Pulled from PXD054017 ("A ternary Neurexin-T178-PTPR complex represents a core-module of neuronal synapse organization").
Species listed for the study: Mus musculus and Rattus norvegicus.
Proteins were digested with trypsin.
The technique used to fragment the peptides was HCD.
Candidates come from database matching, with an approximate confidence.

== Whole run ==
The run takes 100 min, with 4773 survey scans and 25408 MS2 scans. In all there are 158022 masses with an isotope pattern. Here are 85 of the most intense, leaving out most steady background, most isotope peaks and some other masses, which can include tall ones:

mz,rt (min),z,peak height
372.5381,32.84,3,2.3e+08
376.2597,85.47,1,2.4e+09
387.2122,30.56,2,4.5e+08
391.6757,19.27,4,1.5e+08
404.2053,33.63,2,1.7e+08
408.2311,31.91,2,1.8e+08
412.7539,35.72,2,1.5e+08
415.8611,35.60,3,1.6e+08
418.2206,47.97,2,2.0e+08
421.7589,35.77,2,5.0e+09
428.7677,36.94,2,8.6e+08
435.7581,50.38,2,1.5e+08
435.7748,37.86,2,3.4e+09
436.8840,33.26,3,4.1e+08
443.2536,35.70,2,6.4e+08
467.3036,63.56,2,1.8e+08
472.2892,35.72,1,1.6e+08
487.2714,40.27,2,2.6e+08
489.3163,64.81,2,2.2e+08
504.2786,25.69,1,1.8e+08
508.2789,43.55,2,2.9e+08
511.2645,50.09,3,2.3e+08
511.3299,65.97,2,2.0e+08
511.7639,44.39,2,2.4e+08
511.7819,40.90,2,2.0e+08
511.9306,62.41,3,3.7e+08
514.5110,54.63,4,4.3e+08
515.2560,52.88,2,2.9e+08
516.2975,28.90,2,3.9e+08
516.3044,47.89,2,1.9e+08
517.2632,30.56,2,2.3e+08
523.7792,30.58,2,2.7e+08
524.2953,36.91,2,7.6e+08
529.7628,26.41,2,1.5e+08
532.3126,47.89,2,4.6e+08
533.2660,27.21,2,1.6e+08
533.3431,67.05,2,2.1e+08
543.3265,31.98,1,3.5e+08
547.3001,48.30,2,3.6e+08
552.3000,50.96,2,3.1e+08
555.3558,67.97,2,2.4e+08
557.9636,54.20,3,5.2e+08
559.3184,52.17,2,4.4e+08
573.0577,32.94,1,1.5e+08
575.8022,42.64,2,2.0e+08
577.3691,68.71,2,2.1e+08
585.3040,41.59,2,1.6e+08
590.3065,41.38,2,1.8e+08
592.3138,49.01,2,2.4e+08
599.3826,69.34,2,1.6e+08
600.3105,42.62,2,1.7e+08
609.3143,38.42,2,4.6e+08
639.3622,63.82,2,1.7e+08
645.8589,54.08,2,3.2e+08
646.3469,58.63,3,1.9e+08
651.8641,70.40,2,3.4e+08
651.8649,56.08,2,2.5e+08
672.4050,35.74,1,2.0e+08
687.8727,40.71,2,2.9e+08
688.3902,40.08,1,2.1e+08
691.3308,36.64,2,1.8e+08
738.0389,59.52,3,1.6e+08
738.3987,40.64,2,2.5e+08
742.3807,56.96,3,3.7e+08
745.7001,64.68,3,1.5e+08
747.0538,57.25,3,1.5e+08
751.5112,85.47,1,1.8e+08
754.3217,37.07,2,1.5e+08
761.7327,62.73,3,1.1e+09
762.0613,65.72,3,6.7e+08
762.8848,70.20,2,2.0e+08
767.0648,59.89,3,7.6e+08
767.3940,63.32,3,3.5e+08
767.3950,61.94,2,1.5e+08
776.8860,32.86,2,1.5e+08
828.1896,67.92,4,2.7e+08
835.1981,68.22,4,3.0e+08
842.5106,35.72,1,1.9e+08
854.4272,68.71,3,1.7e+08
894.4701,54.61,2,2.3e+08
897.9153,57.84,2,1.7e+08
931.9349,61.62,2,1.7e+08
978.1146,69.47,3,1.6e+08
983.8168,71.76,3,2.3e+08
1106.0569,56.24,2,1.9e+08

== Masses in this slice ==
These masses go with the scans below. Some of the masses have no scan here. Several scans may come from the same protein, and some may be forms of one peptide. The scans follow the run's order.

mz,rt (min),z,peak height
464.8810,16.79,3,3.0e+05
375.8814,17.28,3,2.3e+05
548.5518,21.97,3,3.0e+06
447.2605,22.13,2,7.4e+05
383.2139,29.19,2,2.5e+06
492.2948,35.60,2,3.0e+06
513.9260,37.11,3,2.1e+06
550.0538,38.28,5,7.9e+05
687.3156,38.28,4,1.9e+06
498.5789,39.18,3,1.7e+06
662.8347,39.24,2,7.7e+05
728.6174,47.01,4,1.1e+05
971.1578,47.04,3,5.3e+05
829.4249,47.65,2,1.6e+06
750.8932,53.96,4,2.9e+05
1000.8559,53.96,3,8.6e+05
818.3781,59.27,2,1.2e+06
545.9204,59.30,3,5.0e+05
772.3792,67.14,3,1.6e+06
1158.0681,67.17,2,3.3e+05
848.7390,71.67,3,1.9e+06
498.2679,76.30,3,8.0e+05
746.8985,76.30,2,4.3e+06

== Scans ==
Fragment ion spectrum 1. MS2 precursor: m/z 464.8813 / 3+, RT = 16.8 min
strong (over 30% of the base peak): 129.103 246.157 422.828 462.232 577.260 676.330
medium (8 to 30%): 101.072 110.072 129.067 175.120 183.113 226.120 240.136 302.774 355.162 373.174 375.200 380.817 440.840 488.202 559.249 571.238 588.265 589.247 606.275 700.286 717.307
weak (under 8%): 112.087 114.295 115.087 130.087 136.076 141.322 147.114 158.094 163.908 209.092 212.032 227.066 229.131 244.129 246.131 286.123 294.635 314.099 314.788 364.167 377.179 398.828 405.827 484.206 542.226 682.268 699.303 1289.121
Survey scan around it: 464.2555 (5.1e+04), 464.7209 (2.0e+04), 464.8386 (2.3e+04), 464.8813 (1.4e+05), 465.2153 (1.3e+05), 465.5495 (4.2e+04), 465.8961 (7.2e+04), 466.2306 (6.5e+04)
Labelled peaks:
imm Q: 101.07
imm R-17: 112.09
y1-17: 158.09
y1: 175.12
b2-18: 226.12
y2-17: 229.13
b2: 244.13
y2: 246.16
b5-18^2: 286.12
b3-18: 355.16
b3: 373.17
y3: 375.20
y4: 462.23
b4: 488.20
y5-18: 559.25
b5-18: 571.24
y5: 577.26
b5: 589.25
y6: 676.33
b6-18: 699.30
b6-17: 700.29
b6: 717.31
Possible identities:
1. DKEDTQVDSEAR: 99%
From: Neural cell adhesion molecule L1 (L1cam, Q05695, Rattus norvegicus)

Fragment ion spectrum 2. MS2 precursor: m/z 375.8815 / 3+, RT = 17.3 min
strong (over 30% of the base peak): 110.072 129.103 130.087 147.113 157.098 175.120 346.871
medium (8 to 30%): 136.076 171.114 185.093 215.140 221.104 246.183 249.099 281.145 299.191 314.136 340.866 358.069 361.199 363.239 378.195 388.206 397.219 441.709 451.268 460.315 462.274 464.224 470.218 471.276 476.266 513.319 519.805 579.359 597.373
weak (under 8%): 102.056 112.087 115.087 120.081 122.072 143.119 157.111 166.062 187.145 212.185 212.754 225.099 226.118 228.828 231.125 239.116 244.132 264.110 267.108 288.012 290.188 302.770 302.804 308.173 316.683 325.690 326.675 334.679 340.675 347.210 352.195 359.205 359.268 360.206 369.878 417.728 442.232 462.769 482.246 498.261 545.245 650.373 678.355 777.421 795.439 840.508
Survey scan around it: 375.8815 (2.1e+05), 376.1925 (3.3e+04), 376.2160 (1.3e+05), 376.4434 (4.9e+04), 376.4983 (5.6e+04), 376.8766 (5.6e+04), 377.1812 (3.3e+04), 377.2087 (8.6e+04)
Labelled peaks:
imm H: 110.07
y1-18: 129.10
y1-17: 130.09
y1: 147.11
a2: 157.10
b2: 185.09
y2: 246.18
y5-18^2: 290.19
y5^2: 299.19
PTD internal: 314.14
y9^3: 346.87
y3: 359.27
y6^2: 363.24
parent-18^3: 369.88
PTDK internal: 442.23
HTLV internal: 451.27
y4: 460.32
y8-18^2: 462.27
y8-17^2: 462.77
y8^2: 471.28
y9^2: 519.81
y5-18: 579.36
y5: 597.37
y7: 840.51
Possible identities:
1. SPTDKHTLVK: 99%
From: Plasma membrane calcium-transporting ATPase 2 (Atp2b2, Q9R0K7, Mus musculus) (or a close relative)

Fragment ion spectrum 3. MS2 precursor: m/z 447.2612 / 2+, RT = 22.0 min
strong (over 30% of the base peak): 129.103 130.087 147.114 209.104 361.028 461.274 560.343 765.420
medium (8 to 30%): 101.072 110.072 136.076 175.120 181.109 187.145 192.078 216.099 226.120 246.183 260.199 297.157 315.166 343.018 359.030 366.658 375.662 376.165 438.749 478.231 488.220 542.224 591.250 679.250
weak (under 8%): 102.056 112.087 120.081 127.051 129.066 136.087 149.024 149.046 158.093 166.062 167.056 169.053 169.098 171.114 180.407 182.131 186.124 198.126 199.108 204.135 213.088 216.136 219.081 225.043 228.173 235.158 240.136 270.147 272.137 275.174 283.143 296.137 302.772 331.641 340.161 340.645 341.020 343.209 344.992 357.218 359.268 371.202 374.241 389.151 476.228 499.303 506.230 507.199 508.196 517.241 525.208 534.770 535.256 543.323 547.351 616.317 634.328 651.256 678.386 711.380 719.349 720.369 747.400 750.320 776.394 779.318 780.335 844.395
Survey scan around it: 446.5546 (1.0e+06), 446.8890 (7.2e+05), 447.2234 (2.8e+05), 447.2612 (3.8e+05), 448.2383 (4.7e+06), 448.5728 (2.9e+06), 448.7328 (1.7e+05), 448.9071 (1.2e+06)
Labelled peaks:
y1-18: 129.10
y1-17: 130.09
y1: 147.11
b2-18: 198.13
b2-17: 199.11
b2: 216.14
y2: 260.20
y3: 359.27
parent-17^2: 438.75
b5-18: 517.24
b5: 535.26
y5: 547.35
b6-18: 616.32
b6: 634.33
y6: 678.39
b7: 747.40
y7: 765.42
Possible identities:
1. KSMSTVIK: 50%
2. KSMSTVLK: 50%
Mass alone cannot separate the I and L versions.
From: Plasma membrane calcium-transporting ATPase 2 (Atp2b2, Q9R0K7, Mus musculus) (or a close relative)

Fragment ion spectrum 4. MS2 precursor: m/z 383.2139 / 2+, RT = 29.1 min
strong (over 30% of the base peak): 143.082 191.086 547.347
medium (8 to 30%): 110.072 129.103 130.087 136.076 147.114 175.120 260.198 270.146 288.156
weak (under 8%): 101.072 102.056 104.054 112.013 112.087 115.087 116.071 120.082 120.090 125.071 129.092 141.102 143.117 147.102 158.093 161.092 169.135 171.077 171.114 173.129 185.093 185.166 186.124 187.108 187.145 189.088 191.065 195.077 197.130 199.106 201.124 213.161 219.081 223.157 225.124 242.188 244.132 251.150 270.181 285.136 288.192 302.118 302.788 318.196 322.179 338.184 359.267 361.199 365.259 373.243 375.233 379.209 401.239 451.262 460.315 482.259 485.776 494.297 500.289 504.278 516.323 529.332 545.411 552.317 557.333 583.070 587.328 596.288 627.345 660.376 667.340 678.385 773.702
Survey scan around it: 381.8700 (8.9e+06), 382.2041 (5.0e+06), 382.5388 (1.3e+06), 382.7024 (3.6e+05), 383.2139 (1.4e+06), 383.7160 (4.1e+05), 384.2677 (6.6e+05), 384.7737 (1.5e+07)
Labelled peaks:
imm M: 104.05
y1-18: 129.10
y1-17: 130.09
y1: 147.11
a2: 191.09
b2: 219.08
y2-18: 242.19
y2: 260.20
STV-18 internal: 270.15
STV internal: 288.16
y3: 359.27
STVI internal: 401.24
y4: 460.32
y5-18: 529.33
y5: 547.35
y6-18: 660.38
y6: 678.39
Possible identities:
1. SMSTVIK: 50%
2. SMSTVLK: 50%
Mass alone cannot separate the I and L versions.
From: Plasma membrane calcium-transporting ATPase 2 (Atp2b2, Q9R0K7, Mus musculus) (or a close relative)

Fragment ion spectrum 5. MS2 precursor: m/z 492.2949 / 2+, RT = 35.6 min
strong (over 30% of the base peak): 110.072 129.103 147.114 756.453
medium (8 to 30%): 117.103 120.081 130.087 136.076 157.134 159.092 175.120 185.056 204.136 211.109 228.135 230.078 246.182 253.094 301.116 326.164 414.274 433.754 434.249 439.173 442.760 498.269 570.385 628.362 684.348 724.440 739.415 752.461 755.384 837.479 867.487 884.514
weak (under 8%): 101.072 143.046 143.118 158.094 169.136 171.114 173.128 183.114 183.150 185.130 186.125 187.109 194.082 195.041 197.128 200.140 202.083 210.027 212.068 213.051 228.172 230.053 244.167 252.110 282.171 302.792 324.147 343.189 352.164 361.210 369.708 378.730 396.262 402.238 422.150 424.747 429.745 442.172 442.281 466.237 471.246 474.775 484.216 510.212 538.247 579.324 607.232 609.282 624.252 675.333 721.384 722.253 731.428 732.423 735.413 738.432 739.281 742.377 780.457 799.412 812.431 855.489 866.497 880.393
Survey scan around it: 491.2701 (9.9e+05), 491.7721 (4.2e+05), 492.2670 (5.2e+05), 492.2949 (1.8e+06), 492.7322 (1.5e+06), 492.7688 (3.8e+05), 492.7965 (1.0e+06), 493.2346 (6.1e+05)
Labelled peaks:
imm Q: 101.07
y1-18: 129.10
y1-17: 130.09
y1: 147.11
imm W: 159.09
y2-18: 186.13
y2-17: 187.11
a2: 200.14
y2: 204.14
b2-17: 211.11
b2: 228.14
y6^2: 378.73
y4-18: 396.26
y4: 414.27
y7-17^2: 434.25
y7^2: 442.76
QWR internal: 471.25
a6: 752.46
y6: 756.45
b6: 780.46
b7: 837.48
y7-17: 867.49
y7: 884.51
Possible identities:
1. VQWRPLGK: 98%
From: Neural cell adhesion molecule L1 (L1cam, Q05695, Rattus norvegicus)

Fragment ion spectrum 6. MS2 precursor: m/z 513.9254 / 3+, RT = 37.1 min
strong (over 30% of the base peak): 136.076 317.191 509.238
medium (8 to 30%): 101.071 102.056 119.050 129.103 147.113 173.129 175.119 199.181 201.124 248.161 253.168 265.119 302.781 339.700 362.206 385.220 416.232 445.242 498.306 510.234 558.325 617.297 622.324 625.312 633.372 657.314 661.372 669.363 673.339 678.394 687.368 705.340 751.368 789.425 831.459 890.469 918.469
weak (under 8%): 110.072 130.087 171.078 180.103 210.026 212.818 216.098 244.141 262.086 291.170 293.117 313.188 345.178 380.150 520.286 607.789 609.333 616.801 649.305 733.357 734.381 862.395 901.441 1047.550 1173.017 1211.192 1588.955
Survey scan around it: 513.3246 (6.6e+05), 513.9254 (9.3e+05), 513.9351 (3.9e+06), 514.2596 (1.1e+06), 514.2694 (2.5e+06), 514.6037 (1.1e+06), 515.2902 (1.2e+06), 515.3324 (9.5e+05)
Labelled peaks:
imm E: 102.06
y1-18: 129.10
y1-17: 130.09
imm Y: 136.08
y1: 147.11
a2: 265.12
y3: 291.17
b2: 293.12
b3: 380.15
y8^2: 416.23
b11-17^2: 616.80
b11-17^2 iso1: 617.30
b11^2: 625.31
y8: 831.46
y10: 1047.55
Possible identities:
1. YESLTDPSKLDSGK: 70%
From: Heat shock protein HSP 90-beta (Hsp90ab1, P11499, Mus musculus) (or a close relative), if the peptide is right

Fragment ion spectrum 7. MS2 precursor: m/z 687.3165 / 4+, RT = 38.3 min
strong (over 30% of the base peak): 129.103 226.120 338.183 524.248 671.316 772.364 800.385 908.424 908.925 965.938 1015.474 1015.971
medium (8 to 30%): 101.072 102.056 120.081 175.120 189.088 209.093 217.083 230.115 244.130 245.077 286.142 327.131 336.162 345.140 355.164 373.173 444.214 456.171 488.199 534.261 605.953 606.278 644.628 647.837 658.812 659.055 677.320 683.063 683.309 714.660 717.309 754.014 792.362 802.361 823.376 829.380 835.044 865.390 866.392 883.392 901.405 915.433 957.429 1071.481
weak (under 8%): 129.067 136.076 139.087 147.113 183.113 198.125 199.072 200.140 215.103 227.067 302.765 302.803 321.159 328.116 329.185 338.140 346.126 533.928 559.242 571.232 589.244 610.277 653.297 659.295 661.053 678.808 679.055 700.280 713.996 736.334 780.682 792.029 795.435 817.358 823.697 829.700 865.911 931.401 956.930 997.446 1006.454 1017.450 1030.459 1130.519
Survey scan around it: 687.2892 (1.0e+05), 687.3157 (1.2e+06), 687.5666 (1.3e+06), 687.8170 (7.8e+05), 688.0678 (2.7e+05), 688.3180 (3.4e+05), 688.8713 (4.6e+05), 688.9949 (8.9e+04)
Compared with scan 1, the neutral mass is about 1353.61 Da heavier. Shared peaks include scan 1's b2, b3, b4, b5, b6 and y1.
Labelled peaks:
imm Q: 101.07
imm E: 102.06
imm F: 120.08
imm Y: 136.08
y1: 175.12
DT-28 internal: 189.09
DT-18 internal: 199.07
VD internal: 215.10
DT internal: 217.08
b2-18: 226.12
ED-18 internal: 227.07
TQ internal: 230.12
b2: 244.13
ED internal: 245.08
y2-17: 321.16
DTQ-18 internal: 327.13
EDT-18 internal: 328.12
TQV internal: 329.19
y5^2: 336.16
y2: 338.18
DTQ internal: 345.14
EDT internal: 346.13
b3-18: 355.16
b3: 373.17
DTQV internal: 444.21
b4: 488.20
y4: 524.25
y13^3: 533.93
y13^3 iso1: 534.26
b5-18: 571.23
b5: 589.24
y15^3: 605.95
y5: 671.32
y17^3: 677.32
b12-18^2: 678.81
parent-17^4: 683.06
parent-17^4 iso1: 683.31
b6-17: 700.28
b6: 717.31
b13^2: 736.33
y6: 772.36
y20^3: 792.03
y20^3 iso1: 792.36
y13^2: 800.39
y21^3: 835.04
b15^2: 865.91
y7-18: 883.39
y7: 901.41
y15^2: 908.42
y15^2 iso1: 908.93
b8: 931.40
y16-18^2: 956.93
y16-17^2: 957.43
y16^2: 965.94
y17-18^2: 1006.45
y17^2: 1015.47
y17^2 iso1: 1015.97
Possible identities:
1. DKEDTQVDSEARPMKDETFGEYR: 99%
From: Neural cell adhesion molecule L1 (L1cam, Q05695, Rattus norvegicus)

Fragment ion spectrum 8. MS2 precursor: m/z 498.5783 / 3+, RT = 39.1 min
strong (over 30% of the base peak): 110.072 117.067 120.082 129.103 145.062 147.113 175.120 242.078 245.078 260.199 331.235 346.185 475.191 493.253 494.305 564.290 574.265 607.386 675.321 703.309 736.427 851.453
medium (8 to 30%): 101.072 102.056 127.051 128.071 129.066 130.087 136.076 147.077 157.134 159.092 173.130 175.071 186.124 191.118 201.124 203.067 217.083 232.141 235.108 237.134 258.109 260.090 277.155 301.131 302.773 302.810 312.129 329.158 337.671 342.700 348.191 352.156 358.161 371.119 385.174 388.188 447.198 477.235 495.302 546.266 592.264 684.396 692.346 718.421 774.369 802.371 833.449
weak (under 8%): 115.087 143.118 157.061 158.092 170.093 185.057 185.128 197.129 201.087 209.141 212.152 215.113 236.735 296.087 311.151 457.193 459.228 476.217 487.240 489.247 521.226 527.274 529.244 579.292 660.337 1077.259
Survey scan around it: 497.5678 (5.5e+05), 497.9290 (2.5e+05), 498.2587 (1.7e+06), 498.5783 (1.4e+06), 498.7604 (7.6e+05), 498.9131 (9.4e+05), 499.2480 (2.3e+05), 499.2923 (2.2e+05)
Labelled peaks:
imm Q: 101.07
imm E: 102.06
imm H: 110.07
imm F: 120.08
imm Y: 136.08
a2: 147.08
b2-18: 157.06
y1-17: 158.09
b2: 175.07
y1: 175.12
y2-17: 215.11
y2: 232.14
y3-17: 329.16
y3: 346.19
b6^2: 352.16
a4: 447.20
b4: 475.19
y4: 493.25
YHVE internal: 529.24
a5: 546.27
y5: 564.29
b5: 574.27
y11^2: 660.34
y6-17: 675.32
y6: 692.35
b6: 703.31
b7: 802.37
Possible identities:
1. SSYHVEVQAFNGR: 99%
From: Neural cell adhesion molecule L1 (L1cam, Q05695, Rattus norvegicus)

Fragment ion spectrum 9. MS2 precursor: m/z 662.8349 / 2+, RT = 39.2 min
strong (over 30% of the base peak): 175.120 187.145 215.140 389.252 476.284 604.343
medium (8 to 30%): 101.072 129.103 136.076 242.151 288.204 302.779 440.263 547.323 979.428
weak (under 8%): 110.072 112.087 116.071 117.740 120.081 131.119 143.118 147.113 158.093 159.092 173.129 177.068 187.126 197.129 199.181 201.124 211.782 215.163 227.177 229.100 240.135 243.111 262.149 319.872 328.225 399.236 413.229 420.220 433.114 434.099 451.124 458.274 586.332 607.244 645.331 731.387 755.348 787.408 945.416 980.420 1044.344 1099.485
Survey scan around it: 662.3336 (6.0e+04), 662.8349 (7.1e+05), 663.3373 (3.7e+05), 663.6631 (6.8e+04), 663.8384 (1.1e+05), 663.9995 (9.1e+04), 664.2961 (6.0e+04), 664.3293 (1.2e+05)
Labelled peaks: none
Possible identities: no confident match

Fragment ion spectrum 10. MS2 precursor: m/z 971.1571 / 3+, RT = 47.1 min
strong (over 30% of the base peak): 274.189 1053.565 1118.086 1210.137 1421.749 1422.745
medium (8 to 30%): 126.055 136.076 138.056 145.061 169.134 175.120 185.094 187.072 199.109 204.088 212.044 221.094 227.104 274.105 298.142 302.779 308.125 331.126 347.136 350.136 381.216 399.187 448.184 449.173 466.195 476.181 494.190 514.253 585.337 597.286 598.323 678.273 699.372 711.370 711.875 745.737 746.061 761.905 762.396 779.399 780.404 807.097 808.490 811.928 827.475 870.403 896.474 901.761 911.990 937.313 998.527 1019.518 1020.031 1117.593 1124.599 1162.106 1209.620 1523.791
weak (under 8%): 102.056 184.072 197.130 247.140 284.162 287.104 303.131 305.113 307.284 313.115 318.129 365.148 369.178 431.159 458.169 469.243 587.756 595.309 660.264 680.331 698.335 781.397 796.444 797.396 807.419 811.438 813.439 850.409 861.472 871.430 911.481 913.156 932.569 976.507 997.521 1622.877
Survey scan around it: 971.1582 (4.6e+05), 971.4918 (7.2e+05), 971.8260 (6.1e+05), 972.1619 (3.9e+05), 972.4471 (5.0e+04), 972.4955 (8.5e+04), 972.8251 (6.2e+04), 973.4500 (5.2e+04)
Labelled peaks:
imm E: 102.06
imm Y: 136.08
y1: 175.12
b2: 221.09
SGE internal: 274.11
y2: 274.19
y5-18^2: 284.16
PEA internal: 298.14
b3: 308.13
SET internal: 318.13
GSGE internal: 331.13
b4-18: 347.14
b4: 365.15
PEAA internal: 369.18
PSPV internal: 381.22
TPEA internal: 399.19
a5: 466.20
PEKN internal: 469.24
b5-18: 476.18
b5: 494.19
PVSET internal: 514.25
y5: 585.34
PSPVSE internal: 597.29
y11^2: 598.32
b7-18: 660.26
b7: 678.27
y6: 699.37
y13^2: 711.37
y13^2 iso1: 711.88
y14^2: 761.91
y15^2: 811.44
y7: 827.48
y17^2: 911.48
y17^2 iso1: 911.99
y19^2: 1019.52
y9: 1053.57
y21^2: 1117.59
y21^2 iso1: 1118.09
y10: 1124.60
y23^2: 1209.62
y13: 1421.75
y13 iso1: 1422.75
Possible identities:
1. YGSGEPSPVSETVVTPEAAPEKNPVDVR: 99%
From: a variant or close relative of Neural cell adhesion molecule L1 (L1cam, Q05695, Rattus norvegicus)

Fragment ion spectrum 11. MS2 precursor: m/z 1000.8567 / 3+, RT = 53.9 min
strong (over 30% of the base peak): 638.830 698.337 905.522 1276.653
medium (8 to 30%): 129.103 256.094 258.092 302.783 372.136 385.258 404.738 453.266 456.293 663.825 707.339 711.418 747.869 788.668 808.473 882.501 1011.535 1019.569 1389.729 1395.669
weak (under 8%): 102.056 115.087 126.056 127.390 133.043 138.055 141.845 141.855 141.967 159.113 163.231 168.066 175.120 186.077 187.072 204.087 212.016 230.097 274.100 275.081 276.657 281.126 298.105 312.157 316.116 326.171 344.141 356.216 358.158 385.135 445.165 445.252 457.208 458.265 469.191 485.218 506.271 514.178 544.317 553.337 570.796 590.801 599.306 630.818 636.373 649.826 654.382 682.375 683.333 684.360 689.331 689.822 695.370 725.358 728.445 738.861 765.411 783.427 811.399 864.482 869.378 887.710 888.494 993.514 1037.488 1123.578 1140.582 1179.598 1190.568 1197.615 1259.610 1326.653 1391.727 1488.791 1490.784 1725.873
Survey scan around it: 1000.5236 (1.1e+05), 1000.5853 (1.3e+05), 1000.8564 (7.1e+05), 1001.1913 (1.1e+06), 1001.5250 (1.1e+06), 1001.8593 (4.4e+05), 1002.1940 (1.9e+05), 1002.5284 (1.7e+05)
Labelled peaks:
a1: 102.06
imm C(cam): 133.04
y1: 175.12
EG internal: 187.07
PC[+57.0215]-28 internal: 230.10
PC[+57.0215] internal: 258.09
C[+57.0215]N internal: 275.08
EEG-18 internal: 298.11
b3-18: 312.16
EEG internal: 316.12
PVE internal: 326.17
y7^2: 356.22
PC[+57.0215]N internal: 372.14
y3: 385.26
y8^2: 404.74
y9^2: 453.27
y4: 456.29
b4: 458.27
PC[+57.0215]NP internal: 469.19
LPC[+57.0215]N internal: 485.22
b9^2: 506.27
b10^2: 570.80
b11-17^2: 590.80
b11^2: 599.31
b6-18: 636.37
y12^2: 638.83
b6: 654.38
b12^2: 663.83
y13^2: 695.37
b13-18^2: 698.34
b13^2: 707.34
y7: 711.42
b14-18^2: 747.87
b7-18: 765.41
b7: 783.43
y8: 808.47
b8-18: 864.48
b8: 882.50
y9-17: 888.49
y9: 905.52
b9-18: 993.51
b9: 1011.54
y10: 1019.57
b10: 1140.58
y11: 1179.60
b11: 1197.62
y12-17: 1259.61
y12: 1276.65
b12: 1326.65
y13: 1389.73
b13-18: 1395.67
y14: 1488.79
Possible identities:
1. ETVKPVEVEEGESVVLPC[+57.0215]NPPPSAAPLR: 99%
From: Neural cell adhesion molecule L1 (L1cam, Q05695, Rattus norvegicus)

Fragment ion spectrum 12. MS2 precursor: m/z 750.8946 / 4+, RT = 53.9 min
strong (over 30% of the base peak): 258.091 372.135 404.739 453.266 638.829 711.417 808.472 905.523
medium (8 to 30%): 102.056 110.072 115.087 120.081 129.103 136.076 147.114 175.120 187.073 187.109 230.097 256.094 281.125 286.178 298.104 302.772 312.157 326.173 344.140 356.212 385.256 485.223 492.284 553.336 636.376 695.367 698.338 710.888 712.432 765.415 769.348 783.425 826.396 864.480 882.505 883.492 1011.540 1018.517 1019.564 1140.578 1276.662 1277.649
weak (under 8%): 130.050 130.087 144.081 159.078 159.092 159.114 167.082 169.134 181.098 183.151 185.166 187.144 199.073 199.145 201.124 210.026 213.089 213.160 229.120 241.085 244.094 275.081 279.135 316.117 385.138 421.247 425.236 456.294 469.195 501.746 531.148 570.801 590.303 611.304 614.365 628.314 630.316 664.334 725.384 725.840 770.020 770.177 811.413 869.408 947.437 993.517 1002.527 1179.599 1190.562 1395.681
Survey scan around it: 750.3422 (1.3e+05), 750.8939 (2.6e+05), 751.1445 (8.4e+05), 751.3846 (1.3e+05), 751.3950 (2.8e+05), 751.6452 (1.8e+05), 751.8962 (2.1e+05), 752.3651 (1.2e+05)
The same neutral mass as scan 11, at another charge and at about the same time. Shared peaks include scan 11's y8^2, y9, y9^2, y10, y11, y12, y12^2 and y13^2.
Labelled peaks:
a1: 102.06
SA internal: 159.08
SV-28 internal: 159.11
y1: 175.12
VL-28 internal: 185.17
EG internal: 187.07
SV internal: 187.11
VV internal: 199.15
TV internal: 201.12
b2-18: 213.09
VL internal: 213.16
VE internal: 229.12
PC[+57.0215]-28 internal: 230.10
PC[+57.0215] internal: 258.09
C[+57.0215]N internal: 275.08
SVV internal: 286.18
EEG-18 internal: 298.10
b3-18: 312.16
EEG internal: 316.12
PVE internal: 326.17
y7^2: 356.21
PC[+57.0215]N internal: 372.14
y3: 385.26
y8^2: 404.74
y9^2: 453.27
y4: 456.29
LPC[+57.0215]N internal: 485.22
b10^2: 570.80
y11^2: 590.30
y6: 614.37
y12-17^2: 630.32
b6-18: 636.38
y12^2: 638.83
y13^2: 695.37
b13-18^2: 698.34
y7: 711.42
b7-18: 765.42
b7: 783.43
y8: 808.47
b8-18: 864.48
b8: 882.51
y9: 905.52
b9: 1011.54
y10: 1019.56
b10: 1140.58
y11: 1179.60
y12: 1276.66
b13-18: 1395.68
Possible identities:
1. ETVKPVEVEEGESVVLPC[+57.0215]NPPPSAAPLR: 99%
From: Neural cell adhesion molecule L1 (L1cam, Q05695, Rattus norvegicus)

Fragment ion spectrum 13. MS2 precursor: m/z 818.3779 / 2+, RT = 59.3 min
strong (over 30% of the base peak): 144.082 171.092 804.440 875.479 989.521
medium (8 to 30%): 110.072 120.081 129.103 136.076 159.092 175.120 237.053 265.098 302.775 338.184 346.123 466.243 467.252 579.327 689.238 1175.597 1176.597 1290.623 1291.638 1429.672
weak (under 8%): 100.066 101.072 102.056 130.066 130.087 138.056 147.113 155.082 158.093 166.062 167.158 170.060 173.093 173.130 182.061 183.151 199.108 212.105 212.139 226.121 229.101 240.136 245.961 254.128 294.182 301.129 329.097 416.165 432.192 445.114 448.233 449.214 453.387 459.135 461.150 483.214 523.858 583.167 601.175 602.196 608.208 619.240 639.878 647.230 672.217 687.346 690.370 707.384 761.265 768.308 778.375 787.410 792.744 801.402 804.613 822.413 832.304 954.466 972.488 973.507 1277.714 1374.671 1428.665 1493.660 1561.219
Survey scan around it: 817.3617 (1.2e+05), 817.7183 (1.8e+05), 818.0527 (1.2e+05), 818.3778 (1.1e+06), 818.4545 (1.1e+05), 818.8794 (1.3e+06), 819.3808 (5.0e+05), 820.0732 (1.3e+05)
Labelled peaks:
imm Q: 101.07
imm Y: 136.08
y1-17: 158.09
imm W: 159.09
y1: 175.12
PQ internal: 226.12
WN internal: 301.13
y2: 338.18
b2: 346.12
y3-18: 448.23
y3-17: 449.21
b3: 461.15
y3: 466.24
y4: 579.33
b4: 647.23
y5: 707.38
b5: 761.27
y6-17: 787.41
y6: 804.44
b6: 832.30
y7: 875.48
y8-17: 972.49
y8: 989.52
y9: 1175.60
y9 iso1: 1176.60
y10: 1290.62
Possible identities:
1. [+27.9949]-WMDWNAPQIQYR: 85%
From: Neural cell adhesion molecule L1 (L1cam, Q05695, Rattus norvegicus)

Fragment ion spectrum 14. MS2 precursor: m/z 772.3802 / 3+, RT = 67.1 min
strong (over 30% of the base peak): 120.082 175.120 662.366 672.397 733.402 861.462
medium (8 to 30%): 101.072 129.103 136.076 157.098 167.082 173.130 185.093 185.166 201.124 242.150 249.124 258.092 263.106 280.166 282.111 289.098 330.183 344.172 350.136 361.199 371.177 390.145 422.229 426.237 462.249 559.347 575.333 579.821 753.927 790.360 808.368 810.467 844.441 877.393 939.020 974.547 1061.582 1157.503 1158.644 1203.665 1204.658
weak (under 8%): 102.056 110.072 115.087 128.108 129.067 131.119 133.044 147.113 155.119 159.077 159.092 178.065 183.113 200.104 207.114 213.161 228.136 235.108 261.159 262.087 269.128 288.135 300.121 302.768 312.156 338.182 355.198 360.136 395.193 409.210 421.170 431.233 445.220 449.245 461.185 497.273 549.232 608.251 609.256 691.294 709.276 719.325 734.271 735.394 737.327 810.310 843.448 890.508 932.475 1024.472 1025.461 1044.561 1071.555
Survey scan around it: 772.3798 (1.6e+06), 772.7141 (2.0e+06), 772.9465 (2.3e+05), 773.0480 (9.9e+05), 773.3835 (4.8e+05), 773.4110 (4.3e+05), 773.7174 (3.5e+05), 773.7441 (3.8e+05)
Labelled peaks:
imm Q: 101.07
imm F: 120.08
imm C(cam): 133.04
PS-28 internal: 157.10
AS internal: 159.08
imm W: 159.09
PS-18 internal: 167.08
a2: 173.13
y1: 175.12
b2-18: 183.11
PS internal: 185.09
QA internal: 200.10
b2: 201.12
SF-28 internal: 207.11
SF internal: 235.11
LQ internal: 242.15
TF internal: 249.12
TC[+57.0215] internal: 262.09
FD internal: 263.11
DPS-18 internal: 282.11
TW internal: 288.14
C[+57.0215]Q internal: 289.10
DPS internal: 300.12
b3-18: 330.18
y2-17: 344.17
SFD internal: 350.14
C[+57.0215]QA internal: 360.14
y2: 361.20
TC[+57.0215]Q internal: 390.15
y7-18^2: 422.23
PSLQ internal: 426.24
y7^2: 431.23
y3-17: 445.22
b4: 449.25
TC[+57.0215]QA internal: 461.19
y3: 462.25
PSLQA internal: 497.27
y4: 575.33
y10^2: 579.82
y5: 662.37
b6-18: 719.33
y6: 733.40
b6: 737.33
b7-18: 790.36
b7: 808.37
y7-18: 843.45
y7-17: 844.44
y7: 861.46
b8-18: 877.39
y8: 974.55
y9-17: 1044.56
y9: 1061.58
b10: 1157.50
Possible identities:
1. VTFTC[+57.0215]QASFDPSLQASITWR: 99%
From: Neural cell adhesion molecule L1 (L1cam, Q05695, Rattus norvegicus)

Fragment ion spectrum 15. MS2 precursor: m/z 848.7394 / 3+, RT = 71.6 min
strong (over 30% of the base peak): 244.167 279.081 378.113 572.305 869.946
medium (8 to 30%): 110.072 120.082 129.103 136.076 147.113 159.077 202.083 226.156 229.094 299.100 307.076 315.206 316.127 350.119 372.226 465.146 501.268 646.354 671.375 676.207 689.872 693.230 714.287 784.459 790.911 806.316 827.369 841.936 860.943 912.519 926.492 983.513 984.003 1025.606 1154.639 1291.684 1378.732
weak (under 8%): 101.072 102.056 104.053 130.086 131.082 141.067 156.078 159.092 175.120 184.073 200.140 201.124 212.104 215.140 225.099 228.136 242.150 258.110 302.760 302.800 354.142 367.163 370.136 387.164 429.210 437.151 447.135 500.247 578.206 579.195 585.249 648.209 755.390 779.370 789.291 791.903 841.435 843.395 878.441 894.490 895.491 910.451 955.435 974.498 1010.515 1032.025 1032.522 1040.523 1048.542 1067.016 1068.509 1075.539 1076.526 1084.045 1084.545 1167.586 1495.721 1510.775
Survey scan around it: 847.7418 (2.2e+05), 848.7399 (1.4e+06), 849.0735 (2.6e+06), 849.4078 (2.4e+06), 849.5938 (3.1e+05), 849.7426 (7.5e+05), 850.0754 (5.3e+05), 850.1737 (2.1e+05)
Labelled peaks:
imm Q: 101.07
imm E: 102.06
imm M: 104.05
imm H: 110.07
y1-18: 129.10
y1-17: 130.09
AS-28 internal: 131.08
imm Y: 136.08
AS-18 internal: 141.07
y1: 147.11
AS internal: 159.08
SN-18 internal: 184.07
NL-28 internal: 200.14
SN internal: 202.08
SH internal: 225.10
y2-18: 226.16
NL internal: 228.14
NN internal: 229.09
IQ internal: 242.15
y2: 244.17
AEG internal: 258.11
a2: 279.08
b2: 307.08
y3: 315.21
SNN internal: 316.13
a3: 350.12
SHE internal: 354.14
y4: 372.23
b3: 378.11
ASNN internal: 387.16
SNNL internal: 429.21
a4: 437.15
b4-18: 447.14
b4: 465.15
y5: 501.27
y6: 572.31
y12^2: 646.35
y7: 671.38
b6-17: 676.21
y13^2: 689.87
b6: 693.23
y14^2: 755.39
y8: 784.46
b7-17: 789.29
y15^2: 790.91
b7: 806.32
y16^2: 841.44
y16^2 iso1: 841.94
y17-18^2: 860.94
y17^2: 869.95
y9-17: 895.49
y9: 912.52
y18^2: 926.49
y19-18^2: 974.50
y19^2: 983.51
y10: 1025.61
y20-17^2: 1032.03
y20-17^2 iso1: 1032.52
y20^2: 1040.52
y21-17^2: 1075.54
y21^2: 1084.05
y21^2 iso1: 1084.55
y11: 1154.64
y13: 1378.73
Possible identities:
1. C[+39.9949]YASNNLGTAMSHEIQLVAEGAPK: 75%
From: Neural cell adhesion molecule L1 (L1cam, Q05695, Rattus norvegicus), if the peptide is right

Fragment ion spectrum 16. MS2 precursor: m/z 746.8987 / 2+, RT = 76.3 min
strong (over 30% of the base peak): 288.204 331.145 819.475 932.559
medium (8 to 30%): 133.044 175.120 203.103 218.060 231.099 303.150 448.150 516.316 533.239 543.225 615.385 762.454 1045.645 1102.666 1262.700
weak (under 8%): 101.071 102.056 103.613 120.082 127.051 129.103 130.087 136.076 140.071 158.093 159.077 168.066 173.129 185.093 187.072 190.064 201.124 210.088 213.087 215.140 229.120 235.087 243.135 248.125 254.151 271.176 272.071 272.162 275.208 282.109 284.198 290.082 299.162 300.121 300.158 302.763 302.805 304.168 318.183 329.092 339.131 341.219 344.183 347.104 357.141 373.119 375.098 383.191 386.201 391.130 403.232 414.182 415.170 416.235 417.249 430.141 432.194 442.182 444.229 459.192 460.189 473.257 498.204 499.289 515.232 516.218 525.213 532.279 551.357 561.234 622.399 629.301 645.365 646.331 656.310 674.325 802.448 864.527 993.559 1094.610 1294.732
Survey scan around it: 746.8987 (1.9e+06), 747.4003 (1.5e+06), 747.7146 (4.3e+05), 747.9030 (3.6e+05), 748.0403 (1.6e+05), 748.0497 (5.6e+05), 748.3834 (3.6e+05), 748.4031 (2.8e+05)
Labelled peaks:
imm E: 102.06
imm F: 120.08
imm C(cam): 133.04
y1-17: 158.09
y1: 175.12
C[+57.0215]G-28 internal: 190.06
LD-28 internal: 201.12
a2: 203.10
b2-18: 213.09
C[+57.0215]G internal: 218.06
LD internal: 229.12
b2: 231.10
y2-17: 271.18
EC[+57.0215]-18 internal: 272.07
GLL internal: 284.20
y2: 288.20
EC[+57.0215] internal: 290.08
GFV internal: 304.17
LGF internal: 318.18
EC[+57.0215]G-18 internal: 329.09
C[+57.0215]GL internal: 331.15
GLLG internal: 341.22
EC[+57.0215]G internal: 347.10
b3-18: 373.12
y3-17: 386.20
b3: 391.13
y3: 403.23
LGFV internal: 417.25
b4-18: 430.14
C[+57.0215]GLL internal: 444.23
b4: 448.15
EC[+57.0215]GL internal: 460.19
y4-17: 499.29
y4: 516.32
a5: 533.24
b5-18: 543.23
b5: 561.23
y5: 615.39
b6-18: 656.31
b6: 674.33
y6: 762.45
y7-17: 802.45
y7: 819.48
y8: 932.56
y9: 1045.65
y10: 1102.67
y11: 1262.70
Possible identities:
1. TEC[+57.0215]GLLGFVLDLR: 99%
From: Plasma membrane calcium-transporting ATPase 2 (Atp2b2, Q9R0K7, Mus musculus)

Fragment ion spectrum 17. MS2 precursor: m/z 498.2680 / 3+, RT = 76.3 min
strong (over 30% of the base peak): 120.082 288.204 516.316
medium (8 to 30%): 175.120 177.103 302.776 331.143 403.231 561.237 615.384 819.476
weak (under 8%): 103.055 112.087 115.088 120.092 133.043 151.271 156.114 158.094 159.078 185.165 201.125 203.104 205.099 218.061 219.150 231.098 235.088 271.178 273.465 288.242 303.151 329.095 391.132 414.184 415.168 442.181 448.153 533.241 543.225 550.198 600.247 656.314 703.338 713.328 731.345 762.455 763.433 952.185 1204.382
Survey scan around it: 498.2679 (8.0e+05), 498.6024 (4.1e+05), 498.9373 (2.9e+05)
The same neutral mass as scan 16, at another charge and at about the same time. Recurring here: scan 16's b5, y1, y2, y3, y4, y5, y6 and y7.
Labelled peaks:
imm R-17: 112.09
imm F: 120.08
imm C(cam): 133.04
y1-17: 158.09
y1: 175.12
GF-28 internal: 177.10
a2: 203.10
GF internal: 205.10
C[+57.0215]G internal: 218.06
b2: 231.10
y2-17: 271.18
y2: 288.20
C[+57.0215]GL internal: 331.14
b3: 391.13
y3: 403.23
b4: 448.15
y4: 516.32
a5: 533.24
b5-18: 543.23
b5: 561.24
y5: 615.38
b6-18: 656.31
b7-18: 713.33
b7: 731.35
y6: 762.46
y7: 819.48
Possible identities:
1. TEC[+57.0215]GLLGFVLDLR: 99%
From: Plasma membrane calcium-transporting ATPase 2 (Atp2b2, Q9R0K7, Mus musculus)

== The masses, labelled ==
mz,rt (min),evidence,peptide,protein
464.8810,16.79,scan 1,DKEDTQVDSEAR,L1cam
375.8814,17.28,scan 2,SPTDKHTLVK,Atp2b2 (or a close relative)
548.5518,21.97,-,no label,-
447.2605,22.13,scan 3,KSMSTVIK (I or L uncertain),Atp2b2 (or a close relative)
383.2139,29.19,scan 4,SMSTVIK (I or L uncertain),Atp2b2 (or a close relative)
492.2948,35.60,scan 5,VQWRPLGK,L1cam
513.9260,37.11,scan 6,YESLTDPSKLDSGK (uncertain),"Hsp90ab1 (or a close relative), if the peptide is right"
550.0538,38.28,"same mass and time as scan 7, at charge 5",DKEDTQVDSEARPMKDETFGEYR,L1cam
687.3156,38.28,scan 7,DKEDTQVDSEARPMKDETFGEYR,L1cam
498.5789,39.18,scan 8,SSYHVEVQAFNGR,L1cam
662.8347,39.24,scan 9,no label,-
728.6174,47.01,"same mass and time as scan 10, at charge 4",YGSGEPSPVSETVVTPEAAPEKNPVDVR,a variant or close relative of L1cam
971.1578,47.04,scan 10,YGSGEPSPVSETVVTPEAAPEKNPVDVR,a variant or close relative of L1cam
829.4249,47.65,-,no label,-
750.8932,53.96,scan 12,ETVKPVEVEEGESVVLPC[+57.0215]NPPPSAAPLR,L1cam
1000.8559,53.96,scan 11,ETVKPVEVEEGESVVLPC[+57.0215]NPPPSAAPLR,L1cam
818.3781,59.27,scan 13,[+27.9949]-WMDWNAPQIQYR,L1cam
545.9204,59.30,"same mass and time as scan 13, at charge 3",[+27.9949]-WMDWNAPQIQYR,L1cam
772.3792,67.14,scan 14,VTFTC[+57.0215]QASFDPSLQASITWR,L1cam
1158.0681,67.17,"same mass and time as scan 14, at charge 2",VTFTC[+57.0215]QASFDPSLQASITWR,L1cam
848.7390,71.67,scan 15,C[+39.9949]YASNNLGTAMSHEIQLVAEGAPK (uncertain),"L1cam, if the peptide is right"
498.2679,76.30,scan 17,TEC[+57.0215]GLLGFVLDLR,Atp2b2
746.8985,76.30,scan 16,TEC[+57.0215]GLLGFVLDLR,Atp2b2

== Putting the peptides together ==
- Scans 1, 5, 7, 8, 10, 11, 12, 13 and 14: 8 peptides of Neural cell adhesion molecule L1 (L1cam, Q05695, Rattus norvegicus) or of its close relatives. Scan 15 may belong here too.
- Scans 2, 3, 4, 16 and 17: 4 peptides of Plasma membrane calcium-transporting ATPase 2 (Atp2b2, Q9R0K7, Mus musculus). These scans cover residues 524-536, 562-569 and 747-756 of its 1198 residues. 3 of the peptides could also come from a close relative.